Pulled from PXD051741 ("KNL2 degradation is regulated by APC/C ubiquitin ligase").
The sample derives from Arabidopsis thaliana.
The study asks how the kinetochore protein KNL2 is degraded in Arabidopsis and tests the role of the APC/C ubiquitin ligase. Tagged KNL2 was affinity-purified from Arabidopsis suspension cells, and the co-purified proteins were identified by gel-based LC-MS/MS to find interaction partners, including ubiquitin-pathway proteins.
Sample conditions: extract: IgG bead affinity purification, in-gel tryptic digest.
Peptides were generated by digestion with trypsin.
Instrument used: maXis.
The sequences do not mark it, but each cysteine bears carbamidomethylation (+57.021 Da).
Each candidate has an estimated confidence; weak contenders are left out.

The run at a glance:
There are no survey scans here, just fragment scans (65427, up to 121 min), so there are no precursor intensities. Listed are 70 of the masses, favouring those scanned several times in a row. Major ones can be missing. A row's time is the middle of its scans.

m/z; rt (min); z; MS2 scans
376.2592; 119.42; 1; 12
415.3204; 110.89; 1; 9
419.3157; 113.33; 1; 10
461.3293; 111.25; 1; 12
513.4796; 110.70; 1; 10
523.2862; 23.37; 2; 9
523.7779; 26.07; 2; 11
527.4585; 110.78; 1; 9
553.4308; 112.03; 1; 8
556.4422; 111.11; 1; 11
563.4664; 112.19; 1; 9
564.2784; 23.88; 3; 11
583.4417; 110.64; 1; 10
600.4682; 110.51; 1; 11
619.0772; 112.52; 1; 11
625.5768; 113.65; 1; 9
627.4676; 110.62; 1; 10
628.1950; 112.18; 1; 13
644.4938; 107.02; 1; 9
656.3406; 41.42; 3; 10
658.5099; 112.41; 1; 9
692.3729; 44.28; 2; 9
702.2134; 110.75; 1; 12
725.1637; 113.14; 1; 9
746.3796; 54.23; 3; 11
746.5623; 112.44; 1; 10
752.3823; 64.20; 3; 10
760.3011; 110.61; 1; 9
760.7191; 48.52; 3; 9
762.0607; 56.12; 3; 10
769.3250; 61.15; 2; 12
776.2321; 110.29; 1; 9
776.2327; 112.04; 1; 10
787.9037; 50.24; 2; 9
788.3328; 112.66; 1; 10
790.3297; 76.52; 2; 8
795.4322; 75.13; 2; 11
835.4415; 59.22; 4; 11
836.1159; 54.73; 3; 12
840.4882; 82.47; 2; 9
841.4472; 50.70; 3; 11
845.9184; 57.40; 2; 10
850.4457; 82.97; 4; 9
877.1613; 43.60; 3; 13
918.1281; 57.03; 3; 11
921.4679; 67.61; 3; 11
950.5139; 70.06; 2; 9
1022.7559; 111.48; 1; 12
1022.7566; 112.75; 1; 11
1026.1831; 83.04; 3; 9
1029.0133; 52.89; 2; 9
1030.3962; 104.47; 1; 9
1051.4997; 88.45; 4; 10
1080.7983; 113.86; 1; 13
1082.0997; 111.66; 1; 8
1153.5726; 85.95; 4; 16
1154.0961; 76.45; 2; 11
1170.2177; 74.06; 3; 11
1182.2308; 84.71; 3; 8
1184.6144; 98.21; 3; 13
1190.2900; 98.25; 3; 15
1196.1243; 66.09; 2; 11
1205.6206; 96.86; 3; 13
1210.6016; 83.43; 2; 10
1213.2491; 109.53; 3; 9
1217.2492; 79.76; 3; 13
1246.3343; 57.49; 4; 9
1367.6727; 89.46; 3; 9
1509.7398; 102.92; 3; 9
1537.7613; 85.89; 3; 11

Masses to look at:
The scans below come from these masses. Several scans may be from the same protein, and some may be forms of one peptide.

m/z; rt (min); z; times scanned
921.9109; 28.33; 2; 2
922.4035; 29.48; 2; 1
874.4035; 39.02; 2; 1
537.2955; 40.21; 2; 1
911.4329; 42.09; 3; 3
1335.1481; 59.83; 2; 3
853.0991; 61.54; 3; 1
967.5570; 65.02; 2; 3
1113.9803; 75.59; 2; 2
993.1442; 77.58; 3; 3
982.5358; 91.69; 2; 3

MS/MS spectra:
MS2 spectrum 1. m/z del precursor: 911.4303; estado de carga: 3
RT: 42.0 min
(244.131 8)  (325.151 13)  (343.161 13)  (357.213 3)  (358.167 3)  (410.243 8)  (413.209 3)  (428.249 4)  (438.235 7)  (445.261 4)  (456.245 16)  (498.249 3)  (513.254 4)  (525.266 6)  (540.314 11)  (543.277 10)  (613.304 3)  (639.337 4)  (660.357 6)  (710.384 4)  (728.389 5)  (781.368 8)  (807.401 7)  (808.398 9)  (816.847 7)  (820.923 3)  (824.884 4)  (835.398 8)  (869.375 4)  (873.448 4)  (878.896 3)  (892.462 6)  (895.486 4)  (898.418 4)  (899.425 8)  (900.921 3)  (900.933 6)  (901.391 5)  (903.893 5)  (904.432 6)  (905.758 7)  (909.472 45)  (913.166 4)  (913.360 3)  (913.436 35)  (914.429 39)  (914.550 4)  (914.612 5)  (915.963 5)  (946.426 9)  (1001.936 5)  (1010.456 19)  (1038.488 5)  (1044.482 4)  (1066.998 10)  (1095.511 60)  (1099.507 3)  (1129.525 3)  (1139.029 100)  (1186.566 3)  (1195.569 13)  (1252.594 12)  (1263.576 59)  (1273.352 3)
Matched peaks: y15++ = 824.884 | y17++ +NE = 946.426 | y18++ +Q = 1010.456 | y19++ +L = 1066.998 | y20++ +G = 1095.511 | y21++ +S = 1139.029 | y22++ +I = 1195.569 | y23++ +N = 1252.594 | y23+++ = 835.398 | b3+ +EVN = 343.161 | b4+ +I = 456.245 | b5+ +S = 543.277 | y4-NH3+ = 428.249 | y18-NH3++ = 1001.936 | y22-H2O++ = 1186.566 | b3-H2O+ = 325.151 | b4-H2O+ = 438.235 | b5-H2O+ = 525.266 | parent-NH3+++ = 905.758
Interpretation: EVNISGLQNEAEDDSKETNDVVAQK (confidence 90%)
From: K Homology domain-containing protein (AN1_LOCUS3396, A0A654EQR5)

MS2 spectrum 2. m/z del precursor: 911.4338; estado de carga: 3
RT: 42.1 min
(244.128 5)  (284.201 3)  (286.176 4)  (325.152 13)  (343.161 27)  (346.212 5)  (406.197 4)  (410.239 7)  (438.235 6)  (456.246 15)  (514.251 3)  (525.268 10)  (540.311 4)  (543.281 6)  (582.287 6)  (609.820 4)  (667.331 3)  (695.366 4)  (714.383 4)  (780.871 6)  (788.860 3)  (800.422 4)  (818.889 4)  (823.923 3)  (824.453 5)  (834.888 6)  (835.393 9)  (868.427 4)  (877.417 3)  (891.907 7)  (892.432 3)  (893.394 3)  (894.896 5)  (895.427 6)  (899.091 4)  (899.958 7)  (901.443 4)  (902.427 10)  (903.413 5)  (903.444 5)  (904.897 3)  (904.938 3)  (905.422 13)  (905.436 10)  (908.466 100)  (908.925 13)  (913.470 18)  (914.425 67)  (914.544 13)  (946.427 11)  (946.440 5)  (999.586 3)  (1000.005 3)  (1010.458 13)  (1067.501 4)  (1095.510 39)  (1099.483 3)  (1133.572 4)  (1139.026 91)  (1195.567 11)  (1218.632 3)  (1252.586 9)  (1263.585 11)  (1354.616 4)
Same precursor as scan 1 and at about the same time. Shared peaks include scan 1's b5+, y17++, y18++, y20++, y21++, y22++, y23++ and y23+++.
Matched peaks: y3+ +AQK = 346.212 | y11+ = 1218.632 | y11++ = 609.820 | y12++ +D = 667.331 | y17++ = 946.427 | y18++ +Q = 1010.458 | y20++ +GL = 1095.510 | y21++ +S = 1139.026 | y22++ +I = 1195.567 | y23++ +N = 1252.586 | y23+++ = 835.393 | b3+ +EVN = 343.161 | b4+ +I = 456.246 | b5+ +S = 543.281 | b3-H2O+ = 325.152 | b4-H2O+ = 438.235 | b5-H2O+ = 525.268 | b6-H2O+ = 582.287 | b7-H2O+ = 695.366 | b10-NH3+ = 1067.501 | parent-H2O+++ = 905.436
Interpretation: EVNISGLQNEAEDDSKETNDVVAQK (confidence 90%)
From: K Homology domain-containing protein (AN1_LOCUS3396, A0A654EQR5)

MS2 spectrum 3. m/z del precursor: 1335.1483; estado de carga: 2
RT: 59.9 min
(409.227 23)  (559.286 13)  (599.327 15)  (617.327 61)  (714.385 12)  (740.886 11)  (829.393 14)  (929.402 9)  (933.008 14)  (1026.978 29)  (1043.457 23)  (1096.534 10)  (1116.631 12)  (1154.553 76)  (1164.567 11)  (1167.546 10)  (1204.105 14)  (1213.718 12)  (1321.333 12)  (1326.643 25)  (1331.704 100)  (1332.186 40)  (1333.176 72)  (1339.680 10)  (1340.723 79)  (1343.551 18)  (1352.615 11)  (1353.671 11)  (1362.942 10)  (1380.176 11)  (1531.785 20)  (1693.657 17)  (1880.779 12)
Matched peaks: y3+ +AYR = 409.227 | y7+ = 929.402 | y8+ +N = 1043.457 | y17++ = 1026.978 | y20++ +PSA = 1154.553 | b6+ = 617.327 | b7+ +P = 714.385 | b6-H2O+ = 599.327 | parent-NH3++ = 1326.643
Interpretation: FITPSAPPTFEEPLVNYNQDAYR (confidence 90%)
From: Eukaryotic translation initiation factor 3 subunit L (Q8H152)

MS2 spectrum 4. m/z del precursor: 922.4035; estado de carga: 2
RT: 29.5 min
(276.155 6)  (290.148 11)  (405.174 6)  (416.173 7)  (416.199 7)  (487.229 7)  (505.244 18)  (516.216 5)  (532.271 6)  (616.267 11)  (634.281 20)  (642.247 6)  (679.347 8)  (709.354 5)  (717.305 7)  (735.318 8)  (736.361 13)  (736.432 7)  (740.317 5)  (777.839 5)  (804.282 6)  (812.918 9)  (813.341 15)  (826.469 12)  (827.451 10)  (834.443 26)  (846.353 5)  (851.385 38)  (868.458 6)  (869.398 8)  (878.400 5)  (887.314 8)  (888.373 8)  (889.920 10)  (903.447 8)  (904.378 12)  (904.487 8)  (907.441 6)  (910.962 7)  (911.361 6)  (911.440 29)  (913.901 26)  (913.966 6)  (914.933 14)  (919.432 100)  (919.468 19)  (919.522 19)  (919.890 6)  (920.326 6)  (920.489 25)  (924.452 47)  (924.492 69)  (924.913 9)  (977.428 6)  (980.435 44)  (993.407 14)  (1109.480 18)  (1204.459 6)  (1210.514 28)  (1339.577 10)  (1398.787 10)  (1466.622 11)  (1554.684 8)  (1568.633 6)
Matched peaks: y2+ +EK = 276.155 | y4+ +QQ = 532.271 | y5+ +F = 679.347 | y6+ +G = 736.361 | y7+ +N(deam) = 851.385 | y8+ +E = 980.435 | y9+ +E = 1109.480 | y10+ +T = 1210.514 | y11+ +E = 1339.577 | y13+ +SQ = 1554.684 | y13++ = 777.839 | y14++ +A = 813.341 | b3+ +FAA = 290.148 | b5+ +SQ = 505.244 | b6+ +E = 634.281 | b7+ +T = 735.318 | b9+ +EE = 993.407 | b14+ = 1568.633 | b5-H2O+ = 487.229 | b6-H2O+ = 616.267 | b8-H2O+ = 846.353 | parent-NH3++ = 913.901
Interpretation: FAASQETEEN(deam)GFQQEK (confidence 99%)
From: Vacuolar protein sorting-associated protein 53 A (VPS53, Q0WQF4)

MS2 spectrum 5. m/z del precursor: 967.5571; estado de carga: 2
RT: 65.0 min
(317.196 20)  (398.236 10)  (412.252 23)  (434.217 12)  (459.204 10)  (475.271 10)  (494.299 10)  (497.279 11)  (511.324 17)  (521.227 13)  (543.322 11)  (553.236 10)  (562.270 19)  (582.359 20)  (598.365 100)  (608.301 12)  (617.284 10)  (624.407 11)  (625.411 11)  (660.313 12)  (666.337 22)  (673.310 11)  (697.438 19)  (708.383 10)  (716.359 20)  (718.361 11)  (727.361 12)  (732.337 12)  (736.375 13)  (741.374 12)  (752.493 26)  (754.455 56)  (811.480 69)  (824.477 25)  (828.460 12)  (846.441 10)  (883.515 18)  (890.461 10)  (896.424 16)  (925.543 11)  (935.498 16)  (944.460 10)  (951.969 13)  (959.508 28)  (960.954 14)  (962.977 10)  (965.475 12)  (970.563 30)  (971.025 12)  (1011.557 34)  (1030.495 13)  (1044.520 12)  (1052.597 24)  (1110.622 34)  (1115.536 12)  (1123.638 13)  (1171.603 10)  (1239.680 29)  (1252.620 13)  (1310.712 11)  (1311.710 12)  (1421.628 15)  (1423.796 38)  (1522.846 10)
Matched peaks: y3+ +AAR = 317.196 | y6+ +PAL = 598.365 | y7+ +V = 697.438 | y8+ +G = 754.455 | y9+ +G = 811.480 | y11+ +EA = 1011.557 | y12+ +V = 1110.622 | y13+ +E = 1239.680 | y14+ +A = 1310.712 | y15+ +I = 1423.796 | y16+ +V = 1522.846 | b4+ = 412.252 | b5+ +V = 511.324 | b6+ +I = 624.407 | b8+ +AE = 824.477 | b10+ +VE = 1052.597 | b11+ +A = 1123.638 | y11-H2O++ = 497.279 | b5-NH3+ = 494.299 | internal-INAV = 398.236 | y14+ isotope = 1311.710
Interpretation: LINAVIAEVEAGGVPALAAR (confidence 99%)
From: K Homology domain-containing protein (AN1_LOCUS3396, A0A654EQR5)

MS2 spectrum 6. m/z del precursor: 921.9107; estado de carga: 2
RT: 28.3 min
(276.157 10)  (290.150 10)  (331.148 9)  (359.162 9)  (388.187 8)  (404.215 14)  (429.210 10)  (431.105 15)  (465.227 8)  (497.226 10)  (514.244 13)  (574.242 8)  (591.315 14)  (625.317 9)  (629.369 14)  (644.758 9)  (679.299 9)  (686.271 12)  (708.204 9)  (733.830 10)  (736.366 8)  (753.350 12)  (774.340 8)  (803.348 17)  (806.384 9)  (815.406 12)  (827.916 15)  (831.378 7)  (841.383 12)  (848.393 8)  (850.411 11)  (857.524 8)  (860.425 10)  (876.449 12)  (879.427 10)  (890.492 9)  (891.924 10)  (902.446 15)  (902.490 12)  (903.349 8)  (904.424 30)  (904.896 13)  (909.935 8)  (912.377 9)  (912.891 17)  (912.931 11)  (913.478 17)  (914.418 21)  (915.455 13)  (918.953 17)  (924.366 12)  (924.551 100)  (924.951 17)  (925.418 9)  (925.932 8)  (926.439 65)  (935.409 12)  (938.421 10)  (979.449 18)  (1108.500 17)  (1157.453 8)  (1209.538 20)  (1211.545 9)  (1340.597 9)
Relative to scan 4, the neutral mass is about 0.99 Da lighter. Shared peaks include scan 4's b3+, y2+ and y6+. Moved by the same mass: scan 4's y7+ to 850.411, y8+ to 979.449, y9+ to 1108.500, y10+ to 1209.538.
Matched peaks: y2+ +EK = 276.157 | y3+ +Q = 404.215 | y6+ +GFQ = 736.366 | y7+ +N = 850.411 | y8+ +E = 979.449 | y9+ +E = 1108.500 | y10+ +T = 1209.538 | y12++ +QE = 733.830 | y15++ +AAS = 848.393 | b3+ +FAA = 290.150 | parent-H2O++ = 912.891
Interpretation: FAASQETEENGFQQEK (confidence 99%)
From: Vacuolar protein sorting-associated protein 53 A (VPS53, Q0WQF4)

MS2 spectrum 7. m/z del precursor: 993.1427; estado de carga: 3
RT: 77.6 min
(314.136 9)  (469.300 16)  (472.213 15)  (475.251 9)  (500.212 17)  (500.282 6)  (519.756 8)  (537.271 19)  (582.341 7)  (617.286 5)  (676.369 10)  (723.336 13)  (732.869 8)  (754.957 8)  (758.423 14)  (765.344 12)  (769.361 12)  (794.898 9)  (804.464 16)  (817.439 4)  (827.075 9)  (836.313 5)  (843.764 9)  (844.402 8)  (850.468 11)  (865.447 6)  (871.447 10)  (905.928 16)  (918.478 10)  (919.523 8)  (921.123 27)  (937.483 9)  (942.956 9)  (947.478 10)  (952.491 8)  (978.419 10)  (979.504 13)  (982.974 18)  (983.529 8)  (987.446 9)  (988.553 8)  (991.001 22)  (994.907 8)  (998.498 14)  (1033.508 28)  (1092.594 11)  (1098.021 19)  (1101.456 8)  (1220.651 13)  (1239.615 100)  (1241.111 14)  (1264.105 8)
Matched peaks: y6+ = 871.447 | y14++ = 905.928 | y17++ +AIA = 1033.508 | y18++ +E = 1098.021 | y21++ +PSV = 1239.615 | y23+++ +PW = 921.123 | b3+ +DTP = 314.136 | b4+ +W = 500.212 | b22++ = 1264.105 | b7-H2O+ = 765.344
Interpretation: DTPWPSVEAIAPYVDNDHVFCLLYR (confidence 90%)
From: Eukaryotic translation initiation factor 3 subunit L (Q8H152)

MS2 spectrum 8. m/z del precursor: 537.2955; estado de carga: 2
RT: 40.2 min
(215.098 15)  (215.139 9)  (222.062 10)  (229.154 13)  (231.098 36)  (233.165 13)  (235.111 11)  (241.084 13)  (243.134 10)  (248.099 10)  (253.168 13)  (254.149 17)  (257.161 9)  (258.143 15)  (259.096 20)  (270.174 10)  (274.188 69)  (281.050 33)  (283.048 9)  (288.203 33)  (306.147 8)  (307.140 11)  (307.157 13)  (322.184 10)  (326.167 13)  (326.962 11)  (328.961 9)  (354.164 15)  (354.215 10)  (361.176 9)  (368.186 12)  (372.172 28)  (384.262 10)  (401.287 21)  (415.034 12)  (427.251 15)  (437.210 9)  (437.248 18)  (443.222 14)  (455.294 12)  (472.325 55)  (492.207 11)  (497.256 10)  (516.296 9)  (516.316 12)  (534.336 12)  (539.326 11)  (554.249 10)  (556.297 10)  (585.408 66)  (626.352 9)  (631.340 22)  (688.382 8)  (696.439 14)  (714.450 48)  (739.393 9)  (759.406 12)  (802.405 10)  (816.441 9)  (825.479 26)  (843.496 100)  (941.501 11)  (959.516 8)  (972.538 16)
Matched peaks: y2+ +LR = 288.203 | y3+ +L = 401.287 | y4+ +A = 472.325 | y5+ +I = 585.408 | y6+ +E = 714.450 | y7+ +E = 843.496 | y8+ +E = 972.538 | b2+ +TE = 231.098 | y3-NH3+ = 384.262 | y4-NH3+ = 455.294 | y6-H2O+ = 696.439 | y7-H2O+ = 825.479
Interpretation: TEEEIALLR (confidence 99%)
From: Eukaryotic translation initiation factor 3 subunit L (Q8H152)

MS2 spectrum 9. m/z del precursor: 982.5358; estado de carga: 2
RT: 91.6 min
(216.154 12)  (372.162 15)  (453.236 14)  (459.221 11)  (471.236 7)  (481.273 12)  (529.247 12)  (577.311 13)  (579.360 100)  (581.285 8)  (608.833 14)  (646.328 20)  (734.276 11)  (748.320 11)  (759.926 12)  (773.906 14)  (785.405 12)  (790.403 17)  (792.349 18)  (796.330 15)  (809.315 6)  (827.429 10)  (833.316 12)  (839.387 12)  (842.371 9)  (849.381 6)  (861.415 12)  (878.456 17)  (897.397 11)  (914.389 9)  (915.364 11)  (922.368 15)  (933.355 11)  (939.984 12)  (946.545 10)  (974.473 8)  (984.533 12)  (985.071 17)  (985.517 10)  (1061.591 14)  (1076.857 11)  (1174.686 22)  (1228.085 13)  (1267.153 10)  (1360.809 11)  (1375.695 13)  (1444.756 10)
Matched peaks: y9+ = 1061.591 | y10+ +L = 1174.686 | b3+ +AWN = 372.162 | b4+ +V = 471.236 | b7+ +YGV = 790.403
Interpretation: AWNVYGVLNFLQALVEK (confidence 90%)
From: Eukaryotic translation initiation factor 3 subunit L (Q8H152)

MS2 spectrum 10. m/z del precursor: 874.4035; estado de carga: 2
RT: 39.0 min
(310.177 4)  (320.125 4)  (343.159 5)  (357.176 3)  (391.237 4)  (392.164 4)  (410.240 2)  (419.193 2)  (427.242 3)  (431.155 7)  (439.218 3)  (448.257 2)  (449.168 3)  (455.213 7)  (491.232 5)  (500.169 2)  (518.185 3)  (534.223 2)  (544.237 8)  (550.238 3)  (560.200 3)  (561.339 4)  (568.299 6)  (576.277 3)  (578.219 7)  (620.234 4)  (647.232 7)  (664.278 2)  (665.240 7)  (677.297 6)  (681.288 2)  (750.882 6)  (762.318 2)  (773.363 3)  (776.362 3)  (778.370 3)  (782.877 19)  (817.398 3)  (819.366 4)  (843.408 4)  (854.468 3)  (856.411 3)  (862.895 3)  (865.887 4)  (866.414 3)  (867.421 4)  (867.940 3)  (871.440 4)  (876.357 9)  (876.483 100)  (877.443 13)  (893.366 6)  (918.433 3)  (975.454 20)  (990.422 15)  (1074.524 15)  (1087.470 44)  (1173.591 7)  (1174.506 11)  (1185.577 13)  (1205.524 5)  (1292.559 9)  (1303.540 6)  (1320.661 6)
Matched peaks: y6+ = 664.278 | y11+ = 1205.524 | y12+ +S = 1292.559 | b3+ +EVN = 343.159 | b4-NH3+ = 439.218 | parent-NH3++ = 865.887
Interpretation: EVNISGLQNEAEDDSK (confidence 90%)
From: K Homology domain-containing protein (AN1_LOCUS3396, A0A654EQR5)

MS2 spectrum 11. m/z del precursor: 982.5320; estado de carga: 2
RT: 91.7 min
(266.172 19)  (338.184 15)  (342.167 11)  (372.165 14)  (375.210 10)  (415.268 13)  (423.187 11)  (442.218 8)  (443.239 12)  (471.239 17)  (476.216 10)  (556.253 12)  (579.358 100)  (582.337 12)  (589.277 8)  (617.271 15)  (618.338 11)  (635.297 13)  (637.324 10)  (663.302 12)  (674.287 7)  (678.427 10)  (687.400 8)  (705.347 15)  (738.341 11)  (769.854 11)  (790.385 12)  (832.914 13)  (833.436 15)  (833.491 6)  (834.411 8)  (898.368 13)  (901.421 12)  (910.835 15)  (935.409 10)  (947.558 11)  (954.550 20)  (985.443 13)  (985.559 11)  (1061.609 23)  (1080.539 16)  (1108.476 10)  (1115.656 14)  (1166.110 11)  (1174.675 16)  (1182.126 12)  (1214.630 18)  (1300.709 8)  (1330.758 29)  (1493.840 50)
The same precursor as scan 9 and at about the same time. Shared peaks include that scan's b3+, b4+, b7+, y9+ and y10+.
Matched peaks: y6+ = 687.400 | y8+ +FL = 947.558 | y9+ +N = 1061.609 | y10+ +L = 1174.675 | y12+ +GV = 1330.758 | y13+ +Y = 1493.840 | b3+ +AWN = 372.165 | b4+ +V = 471.239 | b7+ +YGV = 790.385 | b5-NH3+ = 617.271 | b6-NH3+ = 674.287 | a4+ = 443.239
Interpretation: AWNVYGVLNFLQALVEK (confidence 90%)
From: Eukaryotic translation initiation factor 3 subunit L (Q8H152)

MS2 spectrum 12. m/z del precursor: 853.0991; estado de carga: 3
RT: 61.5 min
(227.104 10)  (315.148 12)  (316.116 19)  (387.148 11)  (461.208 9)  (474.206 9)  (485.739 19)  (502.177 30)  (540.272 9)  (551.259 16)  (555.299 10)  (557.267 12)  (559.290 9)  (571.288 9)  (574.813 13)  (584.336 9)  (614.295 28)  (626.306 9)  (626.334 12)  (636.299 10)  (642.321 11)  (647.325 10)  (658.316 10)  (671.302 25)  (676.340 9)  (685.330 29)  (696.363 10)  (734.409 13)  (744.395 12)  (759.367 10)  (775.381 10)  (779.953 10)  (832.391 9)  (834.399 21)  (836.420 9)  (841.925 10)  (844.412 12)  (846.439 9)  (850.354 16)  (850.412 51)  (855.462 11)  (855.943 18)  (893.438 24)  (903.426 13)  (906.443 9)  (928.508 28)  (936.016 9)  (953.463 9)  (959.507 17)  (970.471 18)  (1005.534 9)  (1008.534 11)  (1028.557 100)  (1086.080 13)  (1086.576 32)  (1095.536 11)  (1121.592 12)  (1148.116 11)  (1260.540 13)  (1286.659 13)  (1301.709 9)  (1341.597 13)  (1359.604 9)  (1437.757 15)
Matched peaks: y5+ = 636.299 | y7+ +TV = 836.420 | y8+ +G = 893.438 | y19++ = 1028.557 | y20++ +D = 1086.080 | y21++ +A = 1121.592 | b3+ +DAE = 316.116 | b4+ +A = 387.148 | b5+ +D = 502.177 | b11++ = 557.267 | y20++ isotope = 1086.576
Interpretation: DAEADPSSALRPVEIIGTVSCIEK (confidence 90%)
From: K Homology domain-containing protein (AN1_LOCUS3396, A0A654EQR5)

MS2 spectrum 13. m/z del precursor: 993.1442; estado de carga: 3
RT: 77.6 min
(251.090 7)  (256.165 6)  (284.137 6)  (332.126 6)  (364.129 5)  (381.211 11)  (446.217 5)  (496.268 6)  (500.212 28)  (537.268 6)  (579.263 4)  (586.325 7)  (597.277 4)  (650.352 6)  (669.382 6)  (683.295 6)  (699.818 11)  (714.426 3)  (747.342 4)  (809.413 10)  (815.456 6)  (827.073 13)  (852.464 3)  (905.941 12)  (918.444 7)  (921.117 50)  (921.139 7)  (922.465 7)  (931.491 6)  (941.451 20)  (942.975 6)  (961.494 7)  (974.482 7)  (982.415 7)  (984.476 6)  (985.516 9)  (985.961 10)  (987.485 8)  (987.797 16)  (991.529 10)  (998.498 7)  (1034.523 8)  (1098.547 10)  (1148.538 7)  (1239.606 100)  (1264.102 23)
The same precursor as scan 7 and at about the same time. Recurring here: scan 7's b4+, b22++, y14++ and y21++.
Matched peaks: y14++ = 905.941 | y15++ +A = 941.451 | y21++ = 1239.606 | b4+ = 500.212 | b5+ +P = 597.277 | b22++ = 1264.102 | b5-H2O+ = 579.263 | parent-NH3+++ = 987.485 | internal-AIA = 256.165
Interpretation: DTPWPSVEAIAPYVDNDHVFCLLYR (confidence 60%)
From: Eukaryotic translation initiation factor 3 subunit L (Q8H152), if the peptide is right

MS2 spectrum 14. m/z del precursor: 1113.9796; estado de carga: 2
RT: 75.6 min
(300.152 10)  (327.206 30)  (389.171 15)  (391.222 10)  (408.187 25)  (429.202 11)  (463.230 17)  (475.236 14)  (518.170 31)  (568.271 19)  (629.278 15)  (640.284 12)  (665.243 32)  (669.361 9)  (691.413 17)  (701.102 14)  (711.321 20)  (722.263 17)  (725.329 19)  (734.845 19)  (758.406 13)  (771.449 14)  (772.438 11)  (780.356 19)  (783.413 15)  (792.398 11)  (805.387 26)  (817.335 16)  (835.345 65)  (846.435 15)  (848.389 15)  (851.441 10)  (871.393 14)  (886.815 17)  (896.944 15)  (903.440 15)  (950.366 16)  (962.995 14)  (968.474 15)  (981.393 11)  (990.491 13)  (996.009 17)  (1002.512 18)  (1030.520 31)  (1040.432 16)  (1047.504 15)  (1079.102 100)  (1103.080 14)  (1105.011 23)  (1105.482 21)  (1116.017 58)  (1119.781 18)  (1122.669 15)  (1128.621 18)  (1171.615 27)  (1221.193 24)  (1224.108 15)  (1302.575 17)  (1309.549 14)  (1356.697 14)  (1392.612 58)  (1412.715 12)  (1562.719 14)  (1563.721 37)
Matched peaks: y4+ = 475.236 | y6+ +SY = 725.329 | y11+ = 1392.612 | y13+ +GI = 1562.719 | b5+ = 518.170 | b6+ +F = 665.243 | b7+ +G = 722.263 | b8+ +I = 835.345 | b8-H2O+ = 817.335
Interpretation: SDDEAFGIYDELFSYACPK (confidence 90%)
From: Eukaryotic translation initiation factor 3 subunit L (Q8H152)

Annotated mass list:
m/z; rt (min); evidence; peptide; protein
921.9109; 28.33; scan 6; FAASQETEENGFQQEK; VPS53
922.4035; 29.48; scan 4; FAASQETEEN(deam)GFQQEK; VPS53
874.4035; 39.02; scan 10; EVNISGLQNEAEDDSK; K Homology domain-containing protein (A0A654EQR5)
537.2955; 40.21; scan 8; TEEEIALLR; Eukaryotic translation initiation factor 3 subunit L (Q8H152)
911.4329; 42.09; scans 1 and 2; EVNISGLQNEAEDDSKETNDVVAQK; K Homology domain-containing protein (A0A654EQR5)
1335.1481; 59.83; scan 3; FITPSAPPTFEEPLVNYNQDAYR; Eukaryotic translation initiation factor 3 subunit L (Q8H152)
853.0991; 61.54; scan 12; DAEADPSSALRPVEIIGTVSCIEK; K Homology domain-containing protein (A0A654EQR5)
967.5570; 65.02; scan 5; LINAVIAEVEAGGVPALAAR; K Homology domain-containing protein (A0A654EQR5)
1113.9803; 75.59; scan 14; SDDEAFGIYDELFSYACPK; Eukaryotic translation initiation factor 3 subunit L (Q8H152)
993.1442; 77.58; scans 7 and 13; DTPWPSVEAIAPYVDNDHVFCLLYR; Eukaryotic translation initiation factor 3 subunit L (Q8H152)
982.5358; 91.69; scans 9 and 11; AWNVYGVLNFLQALVEK; Eukaryotic translation initiation factor 3 subunit L (Q8H152)

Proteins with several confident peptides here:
- Scans 1, 2, 5, 10 and 12: 4 peptides of K Homology domain-containing protein (AN1_LOCUS3396, A0A654EQR5). These scans cover residues 148-172, 270-293 and 297-316 of its 763 residues.
- Scans 3, 7, 8, 9, 11 and 14: 5 peptides of Eukaryotic translation initiation factor 3 subunit L (Q8H152). These scans cover residues 64-88, 159-167, 172-188 and 358-399 of its 514 residues. Scan 13 may belong here too.